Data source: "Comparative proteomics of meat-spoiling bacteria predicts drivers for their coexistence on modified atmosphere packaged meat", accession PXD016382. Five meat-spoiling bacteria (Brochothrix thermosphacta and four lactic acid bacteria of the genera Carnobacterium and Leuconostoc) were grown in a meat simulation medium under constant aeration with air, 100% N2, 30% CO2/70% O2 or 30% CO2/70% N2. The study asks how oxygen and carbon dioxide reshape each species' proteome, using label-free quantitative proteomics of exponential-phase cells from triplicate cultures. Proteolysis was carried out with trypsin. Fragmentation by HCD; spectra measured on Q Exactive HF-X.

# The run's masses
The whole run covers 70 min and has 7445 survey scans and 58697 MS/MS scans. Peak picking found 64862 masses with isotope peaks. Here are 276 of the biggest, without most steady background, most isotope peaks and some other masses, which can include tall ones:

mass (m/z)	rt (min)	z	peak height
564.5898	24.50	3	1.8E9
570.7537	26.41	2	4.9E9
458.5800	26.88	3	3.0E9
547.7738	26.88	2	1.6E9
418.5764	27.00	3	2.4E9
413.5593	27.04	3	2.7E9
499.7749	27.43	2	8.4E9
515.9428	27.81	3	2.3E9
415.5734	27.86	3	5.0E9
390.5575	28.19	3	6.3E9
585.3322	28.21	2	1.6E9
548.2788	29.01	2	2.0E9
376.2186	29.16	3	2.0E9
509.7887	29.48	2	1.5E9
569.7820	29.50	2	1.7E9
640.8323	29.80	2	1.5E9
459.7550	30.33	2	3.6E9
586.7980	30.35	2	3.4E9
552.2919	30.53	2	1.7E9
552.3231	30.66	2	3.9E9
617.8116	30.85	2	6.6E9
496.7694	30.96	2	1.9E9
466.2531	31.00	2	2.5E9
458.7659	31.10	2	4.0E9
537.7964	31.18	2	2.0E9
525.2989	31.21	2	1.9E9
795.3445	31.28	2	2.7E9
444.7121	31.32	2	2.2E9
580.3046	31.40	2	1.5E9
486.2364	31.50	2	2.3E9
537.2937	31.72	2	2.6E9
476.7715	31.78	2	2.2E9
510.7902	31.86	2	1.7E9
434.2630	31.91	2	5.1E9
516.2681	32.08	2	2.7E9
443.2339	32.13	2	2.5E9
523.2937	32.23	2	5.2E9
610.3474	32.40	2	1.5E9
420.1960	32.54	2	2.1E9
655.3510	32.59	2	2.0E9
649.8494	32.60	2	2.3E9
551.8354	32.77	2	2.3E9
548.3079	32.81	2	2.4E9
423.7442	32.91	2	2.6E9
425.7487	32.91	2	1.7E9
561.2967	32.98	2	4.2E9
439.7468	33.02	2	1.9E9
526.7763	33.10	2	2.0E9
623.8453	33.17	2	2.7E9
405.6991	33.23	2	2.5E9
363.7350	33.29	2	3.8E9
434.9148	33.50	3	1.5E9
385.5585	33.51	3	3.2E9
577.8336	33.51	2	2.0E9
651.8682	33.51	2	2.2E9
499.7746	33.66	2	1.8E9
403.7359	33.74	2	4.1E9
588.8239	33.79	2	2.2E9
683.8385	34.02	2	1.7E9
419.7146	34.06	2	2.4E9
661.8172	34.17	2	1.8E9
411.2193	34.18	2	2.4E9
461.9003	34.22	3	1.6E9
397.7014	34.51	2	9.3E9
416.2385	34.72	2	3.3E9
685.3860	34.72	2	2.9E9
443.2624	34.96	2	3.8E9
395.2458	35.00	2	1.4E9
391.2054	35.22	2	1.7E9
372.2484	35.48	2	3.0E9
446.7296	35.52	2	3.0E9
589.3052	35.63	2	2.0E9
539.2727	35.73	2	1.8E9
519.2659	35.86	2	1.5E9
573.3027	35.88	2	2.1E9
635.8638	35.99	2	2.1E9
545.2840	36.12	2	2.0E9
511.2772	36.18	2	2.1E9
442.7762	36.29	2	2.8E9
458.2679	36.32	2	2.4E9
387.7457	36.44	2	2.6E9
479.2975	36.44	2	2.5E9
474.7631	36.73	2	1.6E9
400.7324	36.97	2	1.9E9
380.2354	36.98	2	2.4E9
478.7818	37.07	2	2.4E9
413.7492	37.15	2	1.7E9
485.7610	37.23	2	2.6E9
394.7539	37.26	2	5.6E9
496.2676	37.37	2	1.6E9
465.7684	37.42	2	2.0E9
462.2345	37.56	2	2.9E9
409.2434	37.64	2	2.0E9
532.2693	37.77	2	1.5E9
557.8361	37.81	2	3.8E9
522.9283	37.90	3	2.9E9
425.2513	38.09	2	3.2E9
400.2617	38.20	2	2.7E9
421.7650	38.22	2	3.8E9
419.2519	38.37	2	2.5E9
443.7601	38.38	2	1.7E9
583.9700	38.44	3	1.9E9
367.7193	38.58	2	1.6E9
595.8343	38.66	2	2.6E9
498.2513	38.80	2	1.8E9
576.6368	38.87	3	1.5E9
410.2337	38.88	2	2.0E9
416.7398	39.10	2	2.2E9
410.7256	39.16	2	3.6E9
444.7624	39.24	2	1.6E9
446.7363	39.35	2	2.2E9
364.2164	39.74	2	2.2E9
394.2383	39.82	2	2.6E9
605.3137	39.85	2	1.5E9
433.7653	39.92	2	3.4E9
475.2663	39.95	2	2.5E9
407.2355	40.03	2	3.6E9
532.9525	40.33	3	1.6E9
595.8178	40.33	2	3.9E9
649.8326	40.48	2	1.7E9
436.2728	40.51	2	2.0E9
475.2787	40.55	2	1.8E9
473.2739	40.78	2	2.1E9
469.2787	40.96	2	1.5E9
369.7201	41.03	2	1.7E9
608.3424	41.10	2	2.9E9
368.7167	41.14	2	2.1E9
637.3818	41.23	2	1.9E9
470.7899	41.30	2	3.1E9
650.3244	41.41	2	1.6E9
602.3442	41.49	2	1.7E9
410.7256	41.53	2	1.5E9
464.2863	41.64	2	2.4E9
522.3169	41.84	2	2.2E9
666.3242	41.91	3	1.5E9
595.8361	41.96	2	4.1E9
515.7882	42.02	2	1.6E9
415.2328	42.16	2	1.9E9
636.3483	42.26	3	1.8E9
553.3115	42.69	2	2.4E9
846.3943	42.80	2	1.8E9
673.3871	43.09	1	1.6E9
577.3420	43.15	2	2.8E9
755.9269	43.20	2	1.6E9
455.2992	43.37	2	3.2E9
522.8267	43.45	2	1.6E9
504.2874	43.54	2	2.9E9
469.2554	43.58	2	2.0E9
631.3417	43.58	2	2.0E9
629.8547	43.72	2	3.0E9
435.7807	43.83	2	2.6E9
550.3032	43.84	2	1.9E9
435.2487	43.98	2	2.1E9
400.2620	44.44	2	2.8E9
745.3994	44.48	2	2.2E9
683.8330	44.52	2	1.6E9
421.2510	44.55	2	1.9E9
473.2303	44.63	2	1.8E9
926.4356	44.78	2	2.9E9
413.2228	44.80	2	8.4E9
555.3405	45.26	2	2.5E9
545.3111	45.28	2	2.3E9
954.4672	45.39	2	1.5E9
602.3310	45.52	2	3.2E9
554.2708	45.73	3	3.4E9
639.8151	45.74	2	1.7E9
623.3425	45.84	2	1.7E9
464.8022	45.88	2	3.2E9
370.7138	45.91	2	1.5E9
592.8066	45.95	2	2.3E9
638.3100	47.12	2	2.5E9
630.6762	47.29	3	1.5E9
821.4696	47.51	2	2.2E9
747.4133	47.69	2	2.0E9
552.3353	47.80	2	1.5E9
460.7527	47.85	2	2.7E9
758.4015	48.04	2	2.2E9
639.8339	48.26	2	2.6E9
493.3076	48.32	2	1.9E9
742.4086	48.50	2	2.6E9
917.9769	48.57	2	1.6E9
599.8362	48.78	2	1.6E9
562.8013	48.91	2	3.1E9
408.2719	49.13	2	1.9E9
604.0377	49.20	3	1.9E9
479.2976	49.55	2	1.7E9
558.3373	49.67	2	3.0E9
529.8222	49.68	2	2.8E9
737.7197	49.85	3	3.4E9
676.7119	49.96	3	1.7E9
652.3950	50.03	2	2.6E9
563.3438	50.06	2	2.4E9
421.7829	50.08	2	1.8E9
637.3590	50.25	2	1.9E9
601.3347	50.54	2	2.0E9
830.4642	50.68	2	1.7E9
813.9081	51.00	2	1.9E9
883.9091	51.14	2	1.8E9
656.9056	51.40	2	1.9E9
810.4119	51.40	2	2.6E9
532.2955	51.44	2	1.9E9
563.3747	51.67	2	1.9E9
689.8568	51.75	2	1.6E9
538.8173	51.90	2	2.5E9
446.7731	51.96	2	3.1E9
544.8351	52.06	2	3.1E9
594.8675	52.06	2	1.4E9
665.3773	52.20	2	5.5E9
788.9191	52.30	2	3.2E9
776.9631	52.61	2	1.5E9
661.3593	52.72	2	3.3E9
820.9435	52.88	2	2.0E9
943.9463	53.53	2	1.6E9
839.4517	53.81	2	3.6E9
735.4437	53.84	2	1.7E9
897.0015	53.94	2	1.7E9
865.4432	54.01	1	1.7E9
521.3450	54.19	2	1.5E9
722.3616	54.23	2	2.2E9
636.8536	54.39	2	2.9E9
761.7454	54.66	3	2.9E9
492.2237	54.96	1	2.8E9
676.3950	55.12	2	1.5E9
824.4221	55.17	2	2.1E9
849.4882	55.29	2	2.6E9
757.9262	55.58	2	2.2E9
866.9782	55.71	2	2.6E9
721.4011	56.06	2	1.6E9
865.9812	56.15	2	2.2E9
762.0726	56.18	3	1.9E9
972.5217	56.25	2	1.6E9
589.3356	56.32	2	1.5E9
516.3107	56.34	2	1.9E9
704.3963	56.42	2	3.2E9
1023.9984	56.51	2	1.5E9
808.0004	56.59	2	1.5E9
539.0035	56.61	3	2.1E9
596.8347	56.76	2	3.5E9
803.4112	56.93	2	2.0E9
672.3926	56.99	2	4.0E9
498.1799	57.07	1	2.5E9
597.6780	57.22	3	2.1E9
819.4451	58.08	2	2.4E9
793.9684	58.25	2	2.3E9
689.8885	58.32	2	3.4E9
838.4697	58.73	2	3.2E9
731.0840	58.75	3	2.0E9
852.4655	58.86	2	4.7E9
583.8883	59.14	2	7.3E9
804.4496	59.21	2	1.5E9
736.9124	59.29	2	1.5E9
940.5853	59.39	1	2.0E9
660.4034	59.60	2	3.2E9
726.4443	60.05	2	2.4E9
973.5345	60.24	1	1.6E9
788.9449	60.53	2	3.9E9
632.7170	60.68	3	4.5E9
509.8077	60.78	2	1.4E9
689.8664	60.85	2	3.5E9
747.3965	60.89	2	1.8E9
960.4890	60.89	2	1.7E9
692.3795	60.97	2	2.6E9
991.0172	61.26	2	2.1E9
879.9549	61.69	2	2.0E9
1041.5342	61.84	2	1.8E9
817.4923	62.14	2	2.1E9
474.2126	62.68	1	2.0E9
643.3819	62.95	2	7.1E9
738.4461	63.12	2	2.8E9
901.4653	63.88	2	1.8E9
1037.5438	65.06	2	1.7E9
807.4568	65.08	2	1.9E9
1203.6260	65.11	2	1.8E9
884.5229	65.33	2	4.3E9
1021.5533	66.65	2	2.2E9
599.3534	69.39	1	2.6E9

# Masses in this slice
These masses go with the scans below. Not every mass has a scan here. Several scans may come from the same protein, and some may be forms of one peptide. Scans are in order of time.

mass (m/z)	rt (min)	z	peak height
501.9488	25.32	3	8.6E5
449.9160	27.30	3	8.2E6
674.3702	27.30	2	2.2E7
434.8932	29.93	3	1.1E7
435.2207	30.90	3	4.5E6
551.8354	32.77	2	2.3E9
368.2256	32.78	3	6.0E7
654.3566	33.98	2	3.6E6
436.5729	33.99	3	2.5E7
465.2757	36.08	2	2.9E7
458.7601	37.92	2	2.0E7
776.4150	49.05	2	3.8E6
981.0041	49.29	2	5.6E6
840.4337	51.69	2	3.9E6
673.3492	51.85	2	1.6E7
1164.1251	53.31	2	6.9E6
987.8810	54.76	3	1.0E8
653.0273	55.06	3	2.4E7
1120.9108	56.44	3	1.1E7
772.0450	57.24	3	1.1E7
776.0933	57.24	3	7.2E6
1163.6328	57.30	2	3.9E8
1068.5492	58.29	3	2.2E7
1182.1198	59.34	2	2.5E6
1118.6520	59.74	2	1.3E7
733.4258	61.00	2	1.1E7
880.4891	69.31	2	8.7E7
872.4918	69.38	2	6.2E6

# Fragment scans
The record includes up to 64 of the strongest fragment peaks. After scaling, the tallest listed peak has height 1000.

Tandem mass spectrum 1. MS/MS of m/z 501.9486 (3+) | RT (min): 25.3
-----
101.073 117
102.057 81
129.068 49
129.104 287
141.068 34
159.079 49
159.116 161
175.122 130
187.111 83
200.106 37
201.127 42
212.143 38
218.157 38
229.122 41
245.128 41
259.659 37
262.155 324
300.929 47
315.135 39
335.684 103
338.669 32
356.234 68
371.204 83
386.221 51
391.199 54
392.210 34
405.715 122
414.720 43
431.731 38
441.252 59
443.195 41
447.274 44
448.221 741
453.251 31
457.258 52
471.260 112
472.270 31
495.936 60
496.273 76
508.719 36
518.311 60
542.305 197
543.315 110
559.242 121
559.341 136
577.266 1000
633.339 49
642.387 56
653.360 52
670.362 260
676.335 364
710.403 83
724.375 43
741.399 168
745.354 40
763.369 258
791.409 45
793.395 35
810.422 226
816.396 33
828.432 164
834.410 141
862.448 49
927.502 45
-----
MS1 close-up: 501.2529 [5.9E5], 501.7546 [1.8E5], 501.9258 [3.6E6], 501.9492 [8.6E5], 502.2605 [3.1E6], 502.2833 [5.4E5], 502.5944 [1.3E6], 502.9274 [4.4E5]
What each peak is: 175.12 -> y1, 212.14 -> b2-H2O, 259.66 -> y5 2+, 431.73 -> y9 2+, 447.27 -> y4, 496.27 -> precursor-NH3 3+, 518.31 -> y5, 543.32 -> b5, 633.34 -> y6, 642.39 -> b6, 791.41 -> y8, 862.45 -> y9
Rank 1: KTDVVVAGTDAGSKR
Reliability: 90%

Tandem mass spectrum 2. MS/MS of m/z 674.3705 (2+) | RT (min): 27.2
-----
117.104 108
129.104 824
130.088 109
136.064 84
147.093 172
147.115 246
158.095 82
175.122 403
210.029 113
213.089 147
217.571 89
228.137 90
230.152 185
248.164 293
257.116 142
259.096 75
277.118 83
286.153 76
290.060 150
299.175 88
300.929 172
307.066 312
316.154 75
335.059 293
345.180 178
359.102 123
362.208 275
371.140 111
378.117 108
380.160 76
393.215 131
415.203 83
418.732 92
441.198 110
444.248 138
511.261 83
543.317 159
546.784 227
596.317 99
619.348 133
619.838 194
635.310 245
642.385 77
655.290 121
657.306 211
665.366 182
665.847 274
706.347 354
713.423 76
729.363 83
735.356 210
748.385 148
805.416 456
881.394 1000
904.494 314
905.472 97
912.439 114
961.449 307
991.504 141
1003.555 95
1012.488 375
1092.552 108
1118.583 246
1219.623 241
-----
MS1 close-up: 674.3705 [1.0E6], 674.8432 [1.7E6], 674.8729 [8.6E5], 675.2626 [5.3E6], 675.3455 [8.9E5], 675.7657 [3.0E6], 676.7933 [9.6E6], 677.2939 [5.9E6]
Against scan 1, the neutral mass is about 156.10 Da lighter. Recurring here: that scan's b5 and b6. Moved by the same mass: that scan's y5 to 362.21 (y4 here), y8 to 635.31 (y7 here), y9 to 706.35 (y8 here).
What each peak is: 129.10 -> y1-H2O, 130.09 -> y1-NH3, 147.12 -> y1, 228.14 -> internal VAG, 230.15 -> b2, 316.15 -> internal TDV, 345.18 -> b3, 362.21 -> y4, 444.25 -> b4, 543.32 -> b5, 635.31 -> y7, 642.39 -> b6, 665.37 -> precursor-H2O 2+, 665.85 -> precursor-NH3 2+, 706.35 -> y8, 713.42 -> b7, 805.42 -> y9, 904.49 -> y10, 1003.56 -> y11, 1118.58 -> y12, 1219.62 -> y13
Rank 1: KTDVVVAGTDAGSK
Reliability: 99%

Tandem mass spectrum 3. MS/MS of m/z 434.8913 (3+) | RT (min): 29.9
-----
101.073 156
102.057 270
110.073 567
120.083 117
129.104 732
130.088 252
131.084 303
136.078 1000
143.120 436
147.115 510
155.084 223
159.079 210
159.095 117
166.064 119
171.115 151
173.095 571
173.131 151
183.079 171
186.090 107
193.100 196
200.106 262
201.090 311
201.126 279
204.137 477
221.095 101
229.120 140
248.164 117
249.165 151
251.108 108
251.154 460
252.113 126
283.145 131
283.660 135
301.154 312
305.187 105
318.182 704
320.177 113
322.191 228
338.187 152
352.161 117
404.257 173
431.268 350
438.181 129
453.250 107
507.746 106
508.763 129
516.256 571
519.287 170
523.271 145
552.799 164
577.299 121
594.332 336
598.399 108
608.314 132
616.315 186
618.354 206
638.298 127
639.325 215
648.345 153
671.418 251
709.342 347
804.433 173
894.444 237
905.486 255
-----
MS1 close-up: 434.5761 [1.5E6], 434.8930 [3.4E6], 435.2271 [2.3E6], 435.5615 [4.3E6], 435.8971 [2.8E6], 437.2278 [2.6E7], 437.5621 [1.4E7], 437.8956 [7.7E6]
What each peak is: 110.07 -> imm(H), 129.10 -> y1-H2O, 130.09 -> y1-NH3, 131.08 -> a2, 136.08 -> imm(Y), 147.12 -> y1, 159.08 -> b2, 173.13 -> internal SL-CO, 186.09 -> internal NA, 201.13 -> internal SL, 204.14 -> y2, 251.15 -> internal LH, 252.11 -> internal HN, 301.15 -> y3-NH3, 318.18 -> y3, 320.18 -> internal SLH-H2O, 338.19 -> internal SLH, 431.27 -> y4, 438.18 -> internal HNAD, 507.75 -> y9-NH3 2+, 516.26 -> y9 2+, 523.27 -> b5, 594.33 -> y5, 616.32 -> y11 2+, 709.34 -> b7, 894.44 -> y8
Rank 1: ASLHNADYINGK
Reliability: 99%
Apparently also in the isolation window: AEAQTWVDKEK, charge 3, m/z 435.56; its peaks: 201.09 -> b2, 404.26 -> y3, 519.29 -> y4, 618.35 -> y5, 804.43 -> y6, 905.49 -> y7

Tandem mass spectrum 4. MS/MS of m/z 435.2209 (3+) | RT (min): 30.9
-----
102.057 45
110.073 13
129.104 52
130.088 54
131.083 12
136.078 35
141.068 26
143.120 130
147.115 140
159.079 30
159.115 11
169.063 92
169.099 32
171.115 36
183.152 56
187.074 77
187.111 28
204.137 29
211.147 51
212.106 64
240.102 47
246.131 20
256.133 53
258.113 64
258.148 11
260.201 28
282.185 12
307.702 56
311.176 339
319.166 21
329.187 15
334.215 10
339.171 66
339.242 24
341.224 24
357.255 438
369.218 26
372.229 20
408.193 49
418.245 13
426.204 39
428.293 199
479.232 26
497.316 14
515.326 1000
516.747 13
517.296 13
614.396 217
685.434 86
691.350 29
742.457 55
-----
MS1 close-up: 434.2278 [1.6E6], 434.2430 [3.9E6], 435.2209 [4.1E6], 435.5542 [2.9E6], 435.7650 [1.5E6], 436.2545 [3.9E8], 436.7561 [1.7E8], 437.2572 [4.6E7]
Against scan 3, the neutral mass is about 0.99 Da heavier. Shared peaks include scan 3's b2, y1 and y2. Shifted by that mass, divided by the ion's charge: scan 3's y3 to 319.17, y9 2+ to 516.75.
What each peak is: 110.07 -> imm(H), 129.10 -> y1-H2O, 130.09 -> y1-NH3, 131.08 -> a2, 136.08 -> imm(Y), 141.07 -> b2-H2O, 147.12 -> y1, 159.08 -> b2, 187.11 -> y2-NH3, 204.14 -> y2, 319.17 -> y3, 516.75 -> y9 2+
Rank 1: ASLHNADYIN[Deamidated]GK
Reliability: 75%

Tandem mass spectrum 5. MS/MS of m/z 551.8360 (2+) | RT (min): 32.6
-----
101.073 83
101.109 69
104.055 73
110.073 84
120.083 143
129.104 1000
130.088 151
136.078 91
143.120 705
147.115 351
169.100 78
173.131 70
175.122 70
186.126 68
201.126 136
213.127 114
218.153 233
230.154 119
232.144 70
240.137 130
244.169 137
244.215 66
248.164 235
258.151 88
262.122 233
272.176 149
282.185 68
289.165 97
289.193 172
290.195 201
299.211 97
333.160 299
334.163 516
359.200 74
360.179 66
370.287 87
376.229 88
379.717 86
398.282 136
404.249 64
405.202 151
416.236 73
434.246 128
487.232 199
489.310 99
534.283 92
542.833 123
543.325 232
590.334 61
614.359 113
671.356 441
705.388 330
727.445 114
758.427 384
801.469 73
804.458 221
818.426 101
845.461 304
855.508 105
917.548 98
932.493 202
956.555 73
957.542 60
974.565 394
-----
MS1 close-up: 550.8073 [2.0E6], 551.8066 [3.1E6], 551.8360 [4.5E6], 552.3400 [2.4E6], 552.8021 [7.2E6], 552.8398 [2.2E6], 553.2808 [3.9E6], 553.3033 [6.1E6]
What each peak is: 101.07 -> imm(Q), 101.11 -> a1, 129.10 -> y1-H2O, 130.09 -> y1-NH3, 147.12 -> y1, 169.10 -> b2-NH3, 186.13 -> b2, 230.15 -> y2-H2O, 248.16 -> y2, 282.19 -> b3-NH3, 299.21 -> b3, 359.20 -> y3-NH3, 370.29 -> a4, 398.28 -> b4, 489.31 -> y4, 542.83 -> precursor-H2O 2+, 543.33 -> precursor-NH3 2+, 614.36 -> b6, 705.39 -> y6, 727.45 -> b7, 804.46 -> y7, 855.51 -> b8, 917.55 -> y8, 956.56 -> b9, 957.54 -> y9-NH3, 974.57 -> y9
Rank 1: KGLVSEIQTK
Reliability: 99%

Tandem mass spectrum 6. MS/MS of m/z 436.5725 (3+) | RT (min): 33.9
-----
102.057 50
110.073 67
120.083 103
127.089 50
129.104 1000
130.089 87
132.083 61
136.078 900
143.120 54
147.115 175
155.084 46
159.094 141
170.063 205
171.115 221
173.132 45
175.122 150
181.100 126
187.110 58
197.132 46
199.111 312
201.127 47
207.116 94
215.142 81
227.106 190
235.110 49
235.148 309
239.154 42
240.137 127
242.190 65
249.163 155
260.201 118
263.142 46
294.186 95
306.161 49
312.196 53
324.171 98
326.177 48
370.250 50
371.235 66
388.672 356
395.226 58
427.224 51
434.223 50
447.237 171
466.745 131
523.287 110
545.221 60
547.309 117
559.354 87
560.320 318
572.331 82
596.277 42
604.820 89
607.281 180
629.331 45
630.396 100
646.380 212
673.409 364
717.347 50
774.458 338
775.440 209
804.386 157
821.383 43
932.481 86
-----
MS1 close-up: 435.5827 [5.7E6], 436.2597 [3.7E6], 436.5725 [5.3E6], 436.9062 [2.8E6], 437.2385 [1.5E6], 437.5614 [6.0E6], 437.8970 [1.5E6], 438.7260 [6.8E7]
What each peak is: 102.06 -> imm(E), 136.08 -> imm(Y), 235.15 -> a2, 242.19 -> y2-H2O, 260.20 -> y2, 263.14 -> b2, 370.25 -> y3-H2O, 371.24 -> y3-NH3, 466.75 -> y8 2+, 523.29 -> y9 2+, 604.82 -> y10 2+, 804.39 -> y7, 932.48 -> y8
Rank 1: VYLKDEGDQKL
Reliability: 99%

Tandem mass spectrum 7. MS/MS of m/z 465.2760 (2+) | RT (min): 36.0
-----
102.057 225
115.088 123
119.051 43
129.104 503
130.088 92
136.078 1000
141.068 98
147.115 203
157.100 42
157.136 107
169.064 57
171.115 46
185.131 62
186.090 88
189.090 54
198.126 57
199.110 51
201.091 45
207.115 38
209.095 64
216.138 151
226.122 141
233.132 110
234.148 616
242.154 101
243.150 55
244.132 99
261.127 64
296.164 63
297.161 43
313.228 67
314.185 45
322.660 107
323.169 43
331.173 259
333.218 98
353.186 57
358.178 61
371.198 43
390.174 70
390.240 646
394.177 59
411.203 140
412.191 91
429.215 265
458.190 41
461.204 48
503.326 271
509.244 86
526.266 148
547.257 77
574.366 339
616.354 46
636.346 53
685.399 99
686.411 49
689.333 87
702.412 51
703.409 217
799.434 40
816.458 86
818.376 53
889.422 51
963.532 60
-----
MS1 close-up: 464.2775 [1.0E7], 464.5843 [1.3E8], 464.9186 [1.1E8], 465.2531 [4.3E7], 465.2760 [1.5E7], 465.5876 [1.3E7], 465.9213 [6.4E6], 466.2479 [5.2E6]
What each peak is: 130.09 -> y1-NH3, 147.12 -> y1, 702.41 -> y6, 799.43 -> y7-NH3, 816.46 -> y7
Rank 1: INDEVIVK
Reliability: 90%

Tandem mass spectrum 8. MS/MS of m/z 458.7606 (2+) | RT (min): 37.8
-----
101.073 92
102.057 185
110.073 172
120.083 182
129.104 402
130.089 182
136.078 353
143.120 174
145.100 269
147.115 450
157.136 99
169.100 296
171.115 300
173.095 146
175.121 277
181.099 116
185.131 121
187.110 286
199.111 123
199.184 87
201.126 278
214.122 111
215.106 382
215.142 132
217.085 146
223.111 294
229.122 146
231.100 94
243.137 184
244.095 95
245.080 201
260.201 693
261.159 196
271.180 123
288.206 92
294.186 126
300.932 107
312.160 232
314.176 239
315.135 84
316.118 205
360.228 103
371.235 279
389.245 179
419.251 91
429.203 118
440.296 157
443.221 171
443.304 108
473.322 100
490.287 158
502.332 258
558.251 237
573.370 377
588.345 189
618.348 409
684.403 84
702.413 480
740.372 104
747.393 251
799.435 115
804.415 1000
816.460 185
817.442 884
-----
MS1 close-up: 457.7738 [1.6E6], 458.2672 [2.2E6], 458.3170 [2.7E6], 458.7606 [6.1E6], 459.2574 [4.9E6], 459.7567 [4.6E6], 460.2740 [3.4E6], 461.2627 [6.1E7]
What each peak is: 102.06 -> imm(E), 129.10 -> y1-H2O, 130.09 -> y1-NH3, 147.12 -> y1, 187.11 -> a2, 215.11 -> b2, 260.20 -> y2, 314.18 -> internal EAL, 316.12 -> internal N[Deamidated]EA, 371.24 -> y3-H2O, 389.25 -> y3, 429.20 -> internal N[Deamidated]EAL, 443.22 -> internal EALE, 502.33 -> y4, 573.37 -> y5, 684.40 -> y6-H2O, 702.41 -> y6, 799.44 -> y7-H2O, 817.44 -> y7
Rank 1: VN[Deamidated]EALEIK
Reliability: 98%

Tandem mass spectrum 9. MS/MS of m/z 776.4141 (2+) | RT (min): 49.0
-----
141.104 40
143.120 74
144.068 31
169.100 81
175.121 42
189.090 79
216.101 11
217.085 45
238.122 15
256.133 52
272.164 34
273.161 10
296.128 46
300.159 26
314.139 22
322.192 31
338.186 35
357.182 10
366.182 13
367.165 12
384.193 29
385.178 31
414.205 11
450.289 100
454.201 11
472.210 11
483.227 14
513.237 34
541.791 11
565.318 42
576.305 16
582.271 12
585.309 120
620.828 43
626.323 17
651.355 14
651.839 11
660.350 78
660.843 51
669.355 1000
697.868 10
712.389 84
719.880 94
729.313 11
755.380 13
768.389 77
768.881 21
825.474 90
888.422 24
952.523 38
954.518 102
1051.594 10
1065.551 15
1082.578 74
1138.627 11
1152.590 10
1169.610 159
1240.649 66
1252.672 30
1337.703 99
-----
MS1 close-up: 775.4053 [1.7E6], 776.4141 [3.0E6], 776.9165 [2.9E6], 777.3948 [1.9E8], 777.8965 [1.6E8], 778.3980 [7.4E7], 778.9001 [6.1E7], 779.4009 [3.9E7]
What each peak is: 143.12 -> a1, 175.12 -> y1, 272.16 -> a2, 300.16 -> b2, 338.19 -> y2, 414.21 -> b3, 483.23 -> b4-H2O, 651.36 -> y5, 952.52 -> y8, 1051.59 -> y9, 1138.63 -> y10, 1252.67 -> y11
Rank 1: [Carbamidomethyl]-LENSVSTIVVDYR
Reliability: 40%

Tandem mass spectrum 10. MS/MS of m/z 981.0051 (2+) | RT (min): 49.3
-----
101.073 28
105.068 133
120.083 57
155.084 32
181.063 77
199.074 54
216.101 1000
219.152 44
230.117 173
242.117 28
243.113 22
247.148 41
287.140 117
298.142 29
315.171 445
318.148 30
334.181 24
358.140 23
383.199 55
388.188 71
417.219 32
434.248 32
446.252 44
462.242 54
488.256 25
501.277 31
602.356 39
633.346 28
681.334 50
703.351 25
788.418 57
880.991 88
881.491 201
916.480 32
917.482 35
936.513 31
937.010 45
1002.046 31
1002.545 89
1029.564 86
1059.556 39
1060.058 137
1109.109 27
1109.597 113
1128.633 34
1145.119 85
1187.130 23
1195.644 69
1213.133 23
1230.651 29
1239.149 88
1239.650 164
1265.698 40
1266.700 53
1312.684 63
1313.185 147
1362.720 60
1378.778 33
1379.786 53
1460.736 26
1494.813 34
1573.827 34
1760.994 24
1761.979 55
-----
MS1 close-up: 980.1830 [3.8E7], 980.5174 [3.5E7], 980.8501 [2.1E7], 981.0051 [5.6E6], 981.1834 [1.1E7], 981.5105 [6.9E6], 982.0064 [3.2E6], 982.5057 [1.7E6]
What each peak is: 230.12 -> y2, 287.14 -> y3, 388.19 -> y4, 501.28 -> y5, 681.33 -> b13 2+, 1460.74 -> b14, 1573.83 -> b15
Rank 1: RAATAANYEGLNEVLTGPN
Reliability: 75%

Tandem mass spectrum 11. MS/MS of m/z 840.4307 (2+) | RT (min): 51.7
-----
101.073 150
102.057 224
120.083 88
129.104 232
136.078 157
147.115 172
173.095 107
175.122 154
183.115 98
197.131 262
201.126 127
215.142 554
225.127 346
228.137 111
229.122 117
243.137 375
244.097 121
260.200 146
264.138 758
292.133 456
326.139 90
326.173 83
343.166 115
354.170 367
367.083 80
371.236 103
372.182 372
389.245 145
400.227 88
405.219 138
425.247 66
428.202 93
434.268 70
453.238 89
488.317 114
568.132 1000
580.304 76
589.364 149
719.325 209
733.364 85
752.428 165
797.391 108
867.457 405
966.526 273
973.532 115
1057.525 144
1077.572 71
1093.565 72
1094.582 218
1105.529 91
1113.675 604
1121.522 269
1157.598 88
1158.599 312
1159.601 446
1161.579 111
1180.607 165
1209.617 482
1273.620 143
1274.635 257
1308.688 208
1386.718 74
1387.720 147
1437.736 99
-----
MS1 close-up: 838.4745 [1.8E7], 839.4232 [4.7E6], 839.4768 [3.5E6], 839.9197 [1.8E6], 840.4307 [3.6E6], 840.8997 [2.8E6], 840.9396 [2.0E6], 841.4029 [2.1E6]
What each peak is: 101.07 -> imm(Q), 102.06 -> a1, 129.10 -> y1-H2O, 136.08 -> imm(Y), 147.12 -> y1, 215.14 -> a2, 225.13 -> b2-H2O, 243.14 -> b2, 260.20 -> y2, 343.17 -> internal VDQ, 354.17 -> b3-H2O, 371.24 -> y3-H2O, 372.18 -> b3, 389.25 -> y3, 453.24 -> b4-H2O, 488.32 -> y4, 589.36 -> y5, 752.43 -> y6, 867.46 -> y7, 966.53 -> y8, 1094.58 -> y9, 1209.62 -> y10, 1273.62 -> b11-H2O, 1308.69 -> y11, 1437.74 -> y12
Rank 1: ELEVDQVDYTVELK
Reliability: 90%

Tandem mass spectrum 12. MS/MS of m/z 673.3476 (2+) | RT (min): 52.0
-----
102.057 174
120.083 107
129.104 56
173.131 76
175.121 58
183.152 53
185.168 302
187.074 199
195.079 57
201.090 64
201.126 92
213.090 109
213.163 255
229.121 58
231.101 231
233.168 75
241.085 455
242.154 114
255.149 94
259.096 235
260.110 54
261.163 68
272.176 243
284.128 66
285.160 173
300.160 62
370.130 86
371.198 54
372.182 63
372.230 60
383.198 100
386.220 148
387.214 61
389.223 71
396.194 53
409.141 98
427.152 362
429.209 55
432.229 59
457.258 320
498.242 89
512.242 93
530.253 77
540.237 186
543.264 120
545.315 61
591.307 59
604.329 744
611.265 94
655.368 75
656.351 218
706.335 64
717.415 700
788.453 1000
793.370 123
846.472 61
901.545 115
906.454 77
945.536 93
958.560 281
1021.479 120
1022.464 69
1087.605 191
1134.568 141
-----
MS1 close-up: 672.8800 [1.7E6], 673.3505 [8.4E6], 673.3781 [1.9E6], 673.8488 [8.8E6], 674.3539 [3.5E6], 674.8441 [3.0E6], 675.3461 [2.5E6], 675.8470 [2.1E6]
What each peak is: 102.06 -> a1, 120.08 -> imm(F), 175.12 -> y1, 187.07 -> internal EG, 231.10 -> a2, 233.17 -> internal LF-CO, 241.09 -> b2-H2O, 242.15 -> internal GLA, 255.15 -> y2-NH3, 259.10 -> b2, 261.16 -> internal LF, 272.18 -> y2, 300.16 -> internal EGL, 370.13 -> b3-H2O, 371.20 -> internal EGLA, 386.22 -> y3, 427.15 -> b4-H2O, 457.26 -> y4, 540.24 -> b5-H2O, 604.33 -> y5, 717.42 -> y6, 788.45 -> y7, 901.55 -> y8, 958.56 -> y9, 1087.61 -> y10
Rank 1: EEEGLALFANPR
Reliability: 90%

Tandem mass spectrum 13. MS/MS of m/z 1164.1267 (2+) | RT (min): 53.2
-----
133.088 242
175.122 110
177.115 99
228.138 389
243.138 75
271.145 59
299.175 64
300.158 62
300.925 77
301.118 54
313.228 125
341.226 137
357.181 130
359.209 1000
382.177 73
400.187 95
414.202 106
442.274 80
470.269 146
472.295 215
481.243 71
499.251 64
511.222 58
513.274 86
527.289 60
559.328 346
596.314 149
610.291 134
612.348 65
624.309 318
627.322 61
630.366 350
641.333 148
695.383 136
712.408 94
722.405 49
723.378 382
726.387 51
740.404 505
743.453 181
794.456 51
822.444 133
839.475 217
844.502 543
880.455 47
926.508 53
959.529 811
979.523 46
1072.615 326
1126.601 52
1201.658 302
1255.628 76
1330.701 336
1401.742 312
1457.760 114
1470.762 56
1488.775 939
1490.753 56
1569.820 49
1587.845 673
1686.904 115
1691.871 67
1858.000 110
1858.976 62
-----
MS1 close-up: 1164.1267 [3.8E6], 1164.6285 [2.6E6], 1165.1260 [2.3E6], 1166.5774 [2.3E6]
What each peak is: 175.12 -> y1, 228.14 -> b3, 243.14 -> internal IE, 271.15 -> internal GNV, 300.16 -> internal IEG, 301.12 -> internal EGN, 313.23 -> a4, 341.23 -> b4, 359.21 -> y3, 400.19 -> internal EGNV, 414.20 -> internal IEGN, 442.27 -> a5, 470.27 -> b5, 472.30 -> y4, 527.29 -> b6, 559.33 -> y5, 624.31 -> b7-NH3, 630.37 -> y6, 641.33 -> b7, 712.41 -> a8, 723.38 -> b8-NH3, 740.40 -> b8, 743.45 -> y7, 822.44 -> b9-NH3, 839.48 -> b9, 844.50 -> y8, 926.51 -> b10, 959.53 -> y9, 1072.62 -> y10, 1201.66 -> y11, 1255.63 -> b13, 1330.70 -> y12, 1401.74 -> y13, 1470.76 -> y14-H2O, 1488.78 -> y14, 1587.85 -> y15, 1686.90 -> y16
Rank 1: AGVIEGNVVSAEEIN[Deamidated]TIASLPSR
Reliability: 99%

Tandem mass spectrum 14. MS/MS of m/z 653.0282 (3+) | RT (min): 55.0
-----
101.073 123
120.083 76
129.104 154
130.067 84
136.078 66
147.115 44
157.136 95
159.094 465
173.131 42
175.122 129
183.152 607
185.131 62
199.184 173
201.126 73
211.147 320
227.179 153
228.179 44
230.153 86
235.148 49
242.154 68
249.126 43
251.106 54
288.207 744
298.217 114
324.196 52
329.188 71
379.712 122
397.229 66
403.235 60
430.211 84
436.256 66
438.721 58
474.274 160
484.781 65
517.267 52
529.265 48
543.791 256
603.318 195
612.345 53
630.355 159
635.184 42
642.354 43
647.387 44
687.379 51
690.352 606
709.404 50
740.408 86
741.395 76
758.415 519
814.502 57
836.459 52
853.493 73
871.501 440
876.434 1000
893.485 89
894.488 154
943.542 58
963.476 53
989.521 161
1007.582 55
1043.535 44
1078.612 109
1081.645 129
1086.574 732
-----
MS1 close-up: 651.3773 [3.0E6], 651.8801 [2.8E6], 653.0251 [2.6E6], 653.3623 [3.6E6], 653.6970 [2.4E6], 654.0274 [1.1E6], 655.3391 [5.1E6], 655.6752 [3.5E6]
What each peak is: 101.07 -> imm(Q), 159.09 -> imm(W), 173.13 -> internal SL-CO, 175.12 -> y1, 183.15 -> internal IP-CO, 201.13 -> internal SL, 211.15 -> internal IP, 230.15 -> b2, 242.15 -> internal LQ, 288.21 -> y2, 329.19 -> internal KAE, 379.71 -> b7 2+, 397.23 -> internal PIW, 403.24 -> y3, 430.21 -> y7-NH3 2+, 436.26 -> b8 2+, 438.72 -> y7 2+, 474.27 -> y4, 484.78 -> b9 2+, 517.27 -> b5, 543.79 -> y9 2+, 603.32 -> y5, 612.35 -> b6-H2O, 630.36 -> b6, 690.35 -> y6, 740.41 -> b7-H2O, 741.40 -> b7-NH3, 758.42 -> b7, 853.49 -> b8-H2O, 871.50 -> b8, 876.43 -> y7, 989.52 -> y8, 1081.65 -> b10, 1086.57 -> y9
Rank 1: TKAESLQIPIWSEADLR
Reliability: 99%

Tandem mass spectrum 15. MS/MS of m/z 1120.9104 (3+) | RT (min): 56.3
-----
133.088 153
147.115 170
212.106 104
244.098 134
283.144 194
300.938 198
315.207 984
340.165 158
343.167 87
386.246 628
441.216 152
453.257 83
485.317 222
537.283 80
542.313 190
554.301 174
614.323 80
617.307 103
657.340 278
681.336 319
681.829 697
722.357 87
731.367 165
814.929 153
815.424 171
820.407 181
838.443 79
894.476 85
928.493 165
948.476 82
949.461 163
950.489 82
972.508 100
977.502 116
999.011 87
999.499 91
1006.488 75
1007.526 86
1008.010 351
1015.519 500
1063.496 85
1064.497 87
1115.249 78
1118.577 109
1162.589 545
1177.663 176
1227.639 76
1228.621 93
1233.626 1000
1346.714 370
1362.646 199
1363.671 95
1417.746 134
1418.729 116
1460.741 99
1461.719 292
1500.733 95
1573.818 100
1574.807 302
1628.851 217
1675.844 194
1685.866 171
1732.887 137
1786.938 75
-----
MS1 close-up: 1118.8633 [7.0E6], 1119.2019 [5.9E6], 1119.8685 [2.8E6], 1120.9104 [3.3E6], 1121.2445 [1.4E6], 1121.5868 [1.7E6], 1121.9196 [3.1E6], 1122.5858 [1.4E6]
What each peak is: 147.12 -> y1, 212.11 -> internal PN, 244.10 -> internal NE, 283.14 -> internal PNA, 315.21 -> y3, 340.17 -> internal GPNA, 343.17 -> internal NEV, 386.25 -> y4, 485.32 -> y5, 542.31 -> b6, 617.31 -> b12 2+, 657.34 -> b7, 681.83 -> b13 2+, 722.36 -> b14-H2O 2+, 731.37 -> b14 2+, 814.93 -> y16 2+, 815.42 -> y16 2+ isotope, 820.41 -> b8, 928.49 -> y9, 999.01 -> b20-H2O 2+, 999.50 -> b20-NH3 2+, 1008.01 -> b20 2+, 1015.52 -> y10, 1162.59 -> y11, 1233.63 -> y12, 1346.71 -> y13, 1362.65 -> b13, 1417.75 -> y14, 1461.72 -> b14, 1574.81 -> b15, 1628.85 -> y16, 1675.84 -> b16, 1685.87 -> y17, 1732.89 -> b17, 1786.94 -> y18
Rank 1: RAATAAN[Deamidated]YEGLNEVLTGPNAIAFSNDDVVAPAK
Reliability: 98%

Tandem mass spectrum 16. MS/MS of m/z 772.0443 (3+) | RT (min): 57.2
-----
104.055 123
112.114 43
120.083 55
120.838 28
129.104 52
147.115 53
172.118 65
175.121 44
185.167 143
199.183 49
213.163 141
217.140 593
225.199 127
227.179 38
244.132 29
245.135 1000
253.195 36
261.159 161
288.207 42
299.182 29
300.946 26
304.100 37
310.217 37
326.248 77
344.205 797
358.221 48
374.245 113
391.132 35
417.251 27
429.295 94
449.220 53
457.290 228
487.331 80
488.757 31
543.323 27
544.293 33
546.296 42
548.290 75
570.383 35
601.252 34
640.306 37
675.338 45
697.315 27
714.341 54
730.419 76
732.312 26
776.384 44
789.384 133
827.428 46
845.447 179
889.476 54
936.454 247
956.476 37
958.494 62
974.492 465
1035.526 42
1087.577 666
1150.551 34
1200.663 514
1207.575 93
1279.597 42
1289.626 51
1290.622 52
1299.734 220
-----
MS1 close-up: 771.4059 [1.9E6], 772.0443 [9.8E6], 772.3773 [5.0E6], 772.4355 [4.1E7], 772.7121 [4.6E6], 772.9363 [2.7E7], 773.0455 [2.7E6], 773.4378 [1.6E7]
What each peak is: 104.06 -> imm(M), 120.08 -> imm(F), 175.12 -> y1, 288.21 -> y2, 417.25 -> y3, 449.22 -> b4, 488.76 -> b9 2+, 546.30 -> y4, 548.29 -> b5, 640.31 -> b12 2+, 675.34 -> y5, 776.38 -> b7, 789.38 -> y6, 889.48 -> b8, 936.45 -> y7, 958.49 -> b9-H2O, 1035.53 -> y8, 1150.55 -> y9, 1207.58 -> y10, 1279.60 -> b12
Rank 1: VPHDVPMLSMGDVFNEEEIR
Reliability: 99%

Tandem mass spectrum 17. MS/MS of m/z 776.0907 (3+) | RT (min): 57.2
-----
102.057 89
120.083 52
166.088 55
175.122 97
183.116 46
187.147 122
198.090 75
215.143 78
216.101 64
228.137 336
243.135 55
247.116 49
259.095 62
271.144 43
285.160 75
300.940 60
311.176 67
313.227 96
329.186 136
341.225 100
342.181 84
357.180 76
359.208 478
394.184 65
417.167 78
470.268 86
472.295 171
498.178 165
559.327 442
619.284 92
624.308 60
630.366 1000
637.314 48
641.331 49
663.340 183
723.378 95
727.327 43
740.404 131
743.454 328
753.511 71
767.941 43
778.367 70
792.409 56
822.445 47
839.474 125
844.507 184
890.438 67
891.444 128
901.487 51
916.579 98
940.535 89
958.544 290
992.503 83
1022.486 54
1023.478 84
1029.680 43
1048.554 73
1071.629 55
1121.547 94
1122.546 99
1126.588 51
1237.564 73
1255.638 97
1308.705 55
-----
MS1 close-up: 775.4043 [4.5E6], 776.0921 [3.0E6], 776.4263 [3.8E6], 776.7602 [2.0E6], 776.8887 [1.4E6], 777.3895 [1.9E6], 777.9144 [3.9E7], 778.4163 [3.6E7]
Against scan 13, this peptide measures about 0.99 Da lighter. The peaks in common include scan 13's b13, y1, y3, y4, y5, y6, y7 and y8. Moved by the same mass: scan 13's y9 to 958.54, y10 to 1071.63.
What each peak is: 102.06 -> imm(E), 175.12 -> y1, 187.15 -> internal TI-CO, 198.09 -> internal NT-H2O, 215.14 -> internal TI, 216.10 -> internal NT, 228.14 -> b3, 243.14 -> internal IE, 259.10 -> internal EE, 271.14 -> internal GNV, 311.18 -> internal INT-H2O, 313.23 -> a4, 329.19 -> internal INT, 341.23 -> b4, 342.18 -> y3-NH3, 357.18 -> internal EIN, 359.21 -> y3, 417.17 -> internal SAEE, 470.27 -> b5, 472.30 -> y4, 559.33 -> y5, 624.31 -> b7-NH3, 630.37 -> y6, 641.33 -> b7, 723.38 -> b8-NH3, 740.40 -> b8, 743.45 -> y7, 822.45 -> b9-NH3, 839.47 -> b9, 844.51 -> y8, 940.54 -> y9-H2O, 958.54 -> y9, 1071.63 -> y10, 1126.59 -> b12, 1255.64 -> b13
Rank 1: AGVIEGNVVSAEEINTIASLPSR
Reliability: 99%
Apparently also in the isolation window: VANFETLDPLM[Oxidation]MR, charge 2, m/z 776.89; its peaks: 285.16 -> b3, 663.34 -> y5, 778.37 -> y6, 890.44 -> b8, 992.50 -> y8, 1121.55 -> y9

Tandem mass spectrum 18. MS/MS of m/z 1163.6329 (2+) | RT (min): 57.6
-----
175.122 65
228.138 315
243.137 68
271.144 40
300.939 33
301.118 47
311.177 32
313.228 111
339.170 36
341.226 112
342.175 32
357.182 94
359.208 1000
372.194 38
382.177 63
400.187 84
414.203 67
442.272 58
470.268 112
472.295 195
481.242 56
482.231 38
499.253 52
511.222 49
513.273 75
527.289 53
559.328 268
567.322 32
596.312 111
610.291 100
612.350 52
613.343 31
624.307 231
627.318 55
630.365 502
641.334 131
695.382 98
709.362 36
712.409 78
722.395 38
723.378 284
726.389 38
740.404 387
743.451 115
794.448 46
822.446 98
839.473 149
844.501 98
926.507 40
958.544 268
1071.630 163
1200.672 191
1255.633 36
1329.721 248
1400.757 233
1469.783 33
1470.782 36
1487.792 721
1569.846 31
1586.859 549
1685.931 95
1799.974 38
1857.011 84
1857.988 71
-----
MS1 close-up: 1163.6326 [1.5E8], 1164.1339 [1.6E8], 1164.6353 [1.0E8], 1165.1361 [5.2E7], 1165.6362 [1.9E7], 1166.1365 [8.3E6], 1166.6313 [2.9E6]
The same neutral mass as scan 17, at another charge and at about the same time. The peaks in common include scan 17's y3, y4, y5, y6, y7, y8, y9 and y10.
What each peak is: 175.12 -> y1, 228.14 -> b3, 243.14 -> internal IE, 271.14 -> internal GNV, 301.12 -> internal EGN, 313.23 -> a4, 339.17 -> internal EIN-H2O, 341.23 -> b4, 357.18 -> internal EIN, 359.21 -> y3, 400.19 -> internal EGNV, 414.20 -> internal IEGN, 442.27 -> a5, 470.27 -> b5, 472.30 -> y4, 527.29 -> b6, 559.33 -> y5, 612.35 -> y6-H2O, 613.34 -> y6-NH3, 624.31 -> b7-NH3, 630.37 -> y6, 641.33 -> b7, 712.41 -> a8, 722.40 -> b8-H2O, 723.38 -> b8-NH3, 740.40 -> b8, 743.45 -> y7, 822.45 -> b9-NH3, 839.47 -> b9, 844.50 -> y8, 926.51 -> b10, 958.54 -> y9, 1071.63 -> y10, 1200.67 -> y11, 1255.63 -> b13, 1329.72 -> y12, 1400.76 -> y13, 1469.78 -> y14-H2O, 1470.78 -> y14-H2O isotope, 1487.79 -> y14, 1569.85 -> y15-NH3, 1586.86 -> y15, 1685.93 -> y16, 1799.97 -> y17, 1857.01 -> y18
Rank 1: AGVIEGNVVSAEEINTIASLPSR
Reliability: 99%

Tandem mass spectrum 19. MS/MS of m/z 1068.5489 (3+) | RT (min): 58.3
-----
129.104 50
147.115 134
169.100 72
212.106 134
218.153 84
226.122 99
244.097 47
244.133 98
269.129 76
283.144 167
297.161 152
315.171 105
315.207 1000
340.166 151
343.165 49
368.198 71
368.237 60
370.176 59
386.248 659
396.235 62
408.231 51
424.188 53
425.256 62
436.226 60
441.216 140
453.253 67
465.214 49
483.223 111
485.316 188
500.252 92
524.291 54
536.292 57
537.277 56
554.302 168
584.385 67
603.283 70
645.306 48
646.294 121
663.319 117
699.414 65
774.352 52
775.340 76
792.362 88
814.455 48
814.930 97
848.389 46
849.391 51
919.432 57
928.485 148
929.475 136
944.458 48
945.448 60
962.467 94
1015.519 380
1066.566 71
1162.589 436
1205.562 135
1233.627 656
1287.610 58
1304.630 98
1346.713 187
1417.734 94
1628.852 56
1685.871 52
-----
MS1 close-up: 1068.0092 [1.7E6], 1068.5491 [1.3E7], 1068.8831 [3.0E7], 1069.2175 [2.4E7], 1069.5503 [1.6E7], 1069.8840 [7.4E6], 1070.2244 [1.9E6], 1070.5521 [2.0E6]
Against scan 15, the neutral mass is about 157.08 Da lighter. Shared peaks include scan 15's y9, y10, y11, y12, y13, y16, y16 2+ and y17. Moved by the same mass: that scan's b7 to 500.25 (b6 here), b8 to 663.32 (b7 here), b13 to 1205.56 (b12 here), b14 to 1304.63 (b13 here).
What each peak is: 129.10 -> y1-H2O, 147.12 -> y1, 169.10 -> internal AP, 212.11 -> internal PN, 218.15 -> y2, 226.12 -> b3-H2O, 244.10 -> internal NE, 244.13 -> b3, 269.13 -> internal GPN, 283.14 -> internal PNA, 297.16 -> b4-H2O, 315.17 -> b4, 315.21 -> y3, 340.17 -> internal GPNA, 343.17 -> internal NEV, 368.20 -> b5-H2O, 368.24 -> y4-H2O, 370.18 -> internal TGPN, 386.25 -> y4, 483.22 -> b6-NH3, 485.32 -> y5, 500.25 -> b6, 584.39 -> y6, 645.31 -> b7-H2O, 646.29 -> b7-NH3, 663.32 -> b7, 699.41 -> y7, 774.35 -> b8-H2O, 775.34 -> b8-NH3, 792.36 -> b8, 814.93 -> y16 2+, 849.39 -> b9, 928.49 -> y9, 944.46 -> b10-H2O, 945.45 -> b10-NH3, 962.47 -> b10, 1015.52 -> y10, 1162.59 -> y11, 1205.56 -> b12, 1233.63 -> y12, 1287.61 -> b13-NH3, 1304.63 -> b13, 1346.71 -> y13, 1628.85 -> y16, 1685.87 -> y17
Rank 1: AATAANYEGLNEVLTGPNAIAFSNDDVVAPAK
Reliability: 99%

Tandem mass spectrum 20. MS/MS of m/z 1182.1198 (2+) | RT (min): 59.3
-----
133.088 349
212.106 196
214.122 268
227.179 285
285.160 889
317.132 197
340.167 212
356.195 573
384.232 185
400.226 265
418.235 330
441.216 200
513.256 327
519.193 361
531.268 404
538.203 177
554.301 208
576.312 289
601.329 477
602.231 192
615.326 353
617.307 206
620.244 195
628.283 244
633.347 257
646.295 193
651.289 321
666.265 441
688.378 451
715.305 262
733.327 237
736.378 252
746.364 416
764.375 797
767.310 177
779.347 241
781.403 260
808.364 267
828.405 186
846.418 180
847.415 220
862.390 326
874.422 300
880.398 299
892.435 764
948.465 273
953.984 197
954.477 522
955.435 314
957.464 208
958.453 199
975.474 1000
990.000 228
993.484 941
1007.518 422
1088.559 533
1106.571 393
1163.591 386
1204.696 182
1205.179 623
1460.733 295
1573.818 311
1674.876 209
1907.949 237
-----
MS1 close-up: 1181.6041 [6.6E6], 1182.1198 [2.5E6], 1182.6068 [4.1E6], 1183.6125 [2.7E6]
What each peak is: 615.33 -> y6-NH3, 948.47 -> b9, 1007.52 -> b20 2+, 1460.73 -> b14, 1573.82 -> b15, 1674.88 -> b16
Rank 1: RAATAANYEGLNEVLTGPNAIAF
Reliability: 75%

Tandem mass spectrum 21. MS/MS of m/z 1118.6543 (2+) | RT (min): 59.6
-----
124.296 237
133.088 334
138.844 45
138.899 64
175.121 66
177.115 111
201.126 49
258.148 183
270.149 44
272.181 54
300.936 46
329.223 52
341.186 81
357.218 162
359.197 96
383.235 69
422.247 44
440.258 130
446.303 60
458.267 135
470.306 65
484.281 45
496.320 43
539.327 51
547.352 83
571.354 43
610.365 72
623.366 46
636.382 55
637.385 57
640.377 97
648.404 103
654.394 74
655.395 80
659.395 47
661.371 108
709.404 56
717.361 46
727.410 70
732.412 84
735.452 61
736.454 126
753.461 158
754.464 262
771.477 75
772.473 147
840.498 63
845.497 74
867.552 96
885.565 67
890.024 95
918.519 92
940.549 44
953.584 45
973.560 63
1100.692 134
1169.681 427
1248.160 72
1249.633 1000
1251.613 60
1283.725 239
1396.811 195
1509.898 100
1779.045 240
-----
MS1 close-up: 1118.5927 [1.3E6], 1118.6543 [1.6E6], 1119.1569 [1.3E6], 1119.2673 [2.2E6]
What each peak is: 175.12 -> y1, 258.15 -> b3, 270.15 -> internal PTA, 329.22 -> a4, 357.22 -> b4, 359.20 -> internal GTTV, 383.24 -> internal PTAI, 440.26 -> b5-H2O, 458.27 -> b5, 496.32 -> internal PTAIL, 610.37 -> internal PTAILN, 661.37 -> y6, 709.40 -> b8-H2O, 727.41 -> b8, 732.41 -> y7, 840.50 -> b9, 845.50 -> y8, 890.02 -> y17 2+, 940.55 -> y18 2+, 953.58 -> b10, 973.56 -> y9, 1169.68 -> y11, 1283.73 -> y12, 1396.81 -> y13, 1509.90 -> y14, 1779.05 -> y17
Rank 1: TGVVTPTAILNPVQLAGTTVQR
Reliability: 99%

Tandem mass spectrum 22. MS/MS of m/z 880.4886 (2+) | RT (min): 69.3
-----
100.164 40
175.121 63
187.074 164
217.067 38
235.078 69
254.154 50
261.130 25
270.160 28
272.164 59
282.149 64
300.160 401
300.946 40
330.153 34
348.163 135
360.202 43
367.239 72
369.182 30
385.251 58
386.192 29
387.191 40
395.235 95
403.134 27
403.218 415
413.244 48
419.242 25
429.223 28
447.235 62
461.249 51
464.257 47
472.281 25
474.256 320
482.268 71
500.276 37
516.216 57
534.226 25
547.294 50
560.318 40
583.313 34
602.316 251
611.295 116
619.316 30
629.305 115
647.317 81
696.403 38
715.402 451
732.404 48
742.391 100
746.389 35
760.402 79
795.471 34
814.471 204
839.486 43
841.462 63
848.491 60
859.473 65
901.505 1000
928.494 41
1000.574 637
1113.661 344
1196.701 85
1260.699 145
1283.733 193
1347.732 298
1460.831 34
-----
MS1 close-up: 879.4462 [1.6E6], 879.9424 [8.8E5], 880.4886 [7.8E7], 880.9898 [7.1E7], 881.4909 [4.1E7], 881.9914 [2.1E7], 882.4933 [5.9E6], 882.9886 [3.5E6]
What each peak is: 175.12 -> y1, 187.07 -> b2, 217.07 -> internal SM[Oxidation]-H2O, 235.08 -> internal SM[Oxidation], 261.13 -> internal M[Oxidation]L, 272.16 -> a3, 282.15 -> b3-H2O, 300.16 -> b3, 330.15 -> internal LSM[Oxidation]-H2O, 348.16 -> internal LSM[Oxidation], 360.20 -> internal M[Oxidation]LV, 385.25 -> a4, 386.19 -> y3-NH3, 395.24 -> b4-H2O, 403.22 -> y3, 413.24 -> b4, 447.24 -> internal SM[Oxidation]LV, 461.25 -> internal LLSM[Oxidation], 472.28 -> a5, 474.26 -> y4, 482.27 -> b5-H2O, 500.28 -> b5, 583.31 -> b6-CH4SO, 602.32 -> y5, 619.32 -> a6, 629.31 -> b6-H2O, 647.32 -> b6, 696.40 -> b7-CH4SO, 715.40 -> y6, 732.40 -> a7, 742.39 -> b7-H2O, 760.40 -> b7, 795.47 -> b8-CH4SO, 814.47 -> y7, 841.46 -> b8-H2O, 848.49 -> precursor-CH4SO 2+, 859.47 -> b8, 901.51 -> y8, 928.49 -> b9-H2O, 1000.57 -> y9, 1113.66 -> y10, 1196.70 -> y11-CH4SO, 1260.70 -> y11, 1283.73 -> y12-CH4SO, 1347.73 -> y12
Rank 1: EGLLSM[Oxidation]LVSVLQAPMR
Reliability: 99%

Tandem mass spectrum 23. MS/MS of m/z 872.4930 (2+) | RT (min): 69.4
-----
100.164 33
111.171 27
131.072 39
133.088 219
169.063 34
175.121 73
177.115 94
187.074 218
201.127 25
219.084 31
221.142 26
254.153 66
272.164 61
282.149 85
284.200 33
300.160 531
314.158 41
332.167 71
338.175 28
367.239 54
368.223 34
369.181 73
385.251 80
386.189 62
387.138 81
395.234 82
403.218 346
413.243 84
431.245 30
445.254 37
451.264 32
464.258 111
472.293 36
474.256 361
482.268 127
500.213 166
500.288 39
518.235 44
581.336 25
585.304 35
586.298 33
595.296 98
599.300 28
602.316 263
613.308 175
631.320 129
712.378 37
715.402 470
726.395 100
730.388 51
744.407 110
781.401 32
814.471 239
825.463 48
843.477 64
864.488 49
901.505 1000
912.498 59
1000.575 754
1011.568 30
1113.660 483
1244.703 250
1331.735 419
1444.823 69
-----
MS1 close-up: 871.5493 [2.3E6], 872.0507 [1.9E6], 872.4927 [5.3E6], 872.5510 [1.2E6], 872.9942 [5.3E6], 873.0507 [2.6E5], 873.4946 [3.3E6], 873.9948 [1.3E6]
Against scan 22, this peptide measures about 15.99 Da lighter. Recurring here: that scan's y3, y4, y5, y6, y7, y8, y9 and y10. Shifted by that mass: scan 22's b6 to 631.32, b7 to 744.41, b8 to 843.48, y11 to 1244.70, y12 to 1331.74.
What each peak is: 169.06 -> b2-H2O, 175.12 -> y1, 187.07 -> b2, 201.13 -> internal LS, 219.08 -> internal SM, 272.16 -> a3, 282.15 -> b3-H2O, 284.20 -> internal GLL, 300.16 -> b3, 314.16 -> internal LSM-H2O, 332.17 -> internal LSM, 385.25 -> a4, 386.19 -> y3-NH3, 395.23 -> b4-H2O, 403.22 -> y3, 413.24 -> b4, 445.25 -> internal LLSM, 474.26 -> y4, 482.27 -> b5-H2O, 602.32 -> y5, 613.31 -> b6-H2O, 631.32 -> b6, 715.40 -> y6, 726.40 -> b7-H2O, 744.41 -> b7, 814.47 -> y7, 825.46 -> b8-H2O, 843.48 -> b8, 901.51 -> y8, 912.50 -> b9-H2O, 1000.58 -> y9, 1011.57 -> b10-H2O, 1113.66 -> y10, 1244.70 -> y11, 1331.74 -> y12, 1444.82 -> y13
Rank 1: EGLLSMLVSVLQAPMR
Reliability: 99%

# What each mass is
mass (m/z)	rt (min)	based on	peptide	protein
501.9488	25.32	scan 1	KTDVVVAGTDAGSKR	ligA
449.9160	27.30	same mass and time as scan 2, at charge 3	KTDVVVAGTDAGSK	ligA
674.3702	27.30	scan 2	KTDVVVAGTDAGSK	ligA
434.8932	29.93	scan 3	ASLHNADYINGK	ligA
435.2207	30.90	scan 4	ASLHNADYIN[Deamidated]GK (uncertain)	ligA, if the peptide is right
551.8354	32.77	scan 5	KGLVSEIQTK	rplJ
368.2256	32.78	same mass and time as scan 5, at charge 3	KGLVSEIQTK	rplJ
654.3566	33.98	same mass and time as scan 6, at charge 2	VYLKDEGDQKL	ligA
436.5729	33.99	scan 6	VYLKDEGDQKL	ligA
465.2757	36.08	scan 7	INDEVIVK	ligA
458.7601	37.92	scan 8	VN[Deamidated]EALEIK	rplJ
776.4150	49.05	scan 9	[Carbamidomethyl]-LENSVSTIVVDYR (only a guess)	rplJ, if the peptide is right
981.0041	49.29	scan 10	RAATAANYEGLNEVLTGPN (uncertain)	rplJ, if the peptide is right
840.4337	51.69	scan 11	ELEVDQVDYTVELK	ligA
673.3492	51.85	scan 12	EEEGLALFANPR	ligA
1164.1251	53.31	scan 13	AGVIEGNVVSAEEIN[Deamidated]TIASLPSR	rplJ
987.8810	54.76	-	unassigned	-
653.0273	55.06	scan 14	TKAESLQIPIWSEADLR	ligA
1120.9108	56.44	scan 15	RAATAAN[Deamidated]YEGLNEVLTGPNAIAFSNDDVVAPAK	rplJ
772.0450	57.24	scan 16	VPHDVPMLSMGDVFNEEEIR	ligA
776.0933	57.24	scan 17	AGVIEGNVVSAEEINTIASLPSR	rplJ
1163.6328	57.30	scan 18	AGVIEGNVVSAEEINTIASLPSR	rplJ
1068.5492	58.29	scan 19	AATAANYEGLNEVLTGPNAIAFSNDDVVAPAK	rplJ
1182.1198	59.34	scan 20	RAATAANYEGLNEVLTGPNAIAF (uncertain)	rplJ, if the peptide is right
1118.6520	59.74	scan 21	TGVVTPTAILNPVQLAGTTVQR	ligA
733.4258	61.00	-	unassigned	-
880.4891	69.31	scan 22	EGLLSM[Oxidation]LVSVLQAPMR	rplJ
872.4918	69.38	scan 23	EGLLSMLVSVLQAPMR	rplJ

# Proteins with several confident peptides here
- Scans 1, 2, 3, 6, 7, 11, 12, 14, 16 and 21: 10 peptides of DNA ligase (ligA, A0A1D2LXL3). These scans cover residues 70-89, 98-111, 182-193, 326-359, 363-370 and 628-670 of its 670 residues. Scan 4 may belong here too.
- Scans 5, 8, 13, 15, 17, 18, 19, 22 and 23: 6 peptides of Large ribosomal subunit protein uL10 (rplJ, A0A1D2L463). These scans cover residues 11-20, 64-96 and 104-150 of its 168 residues. Scans 9, 10 and 20 may belong here too.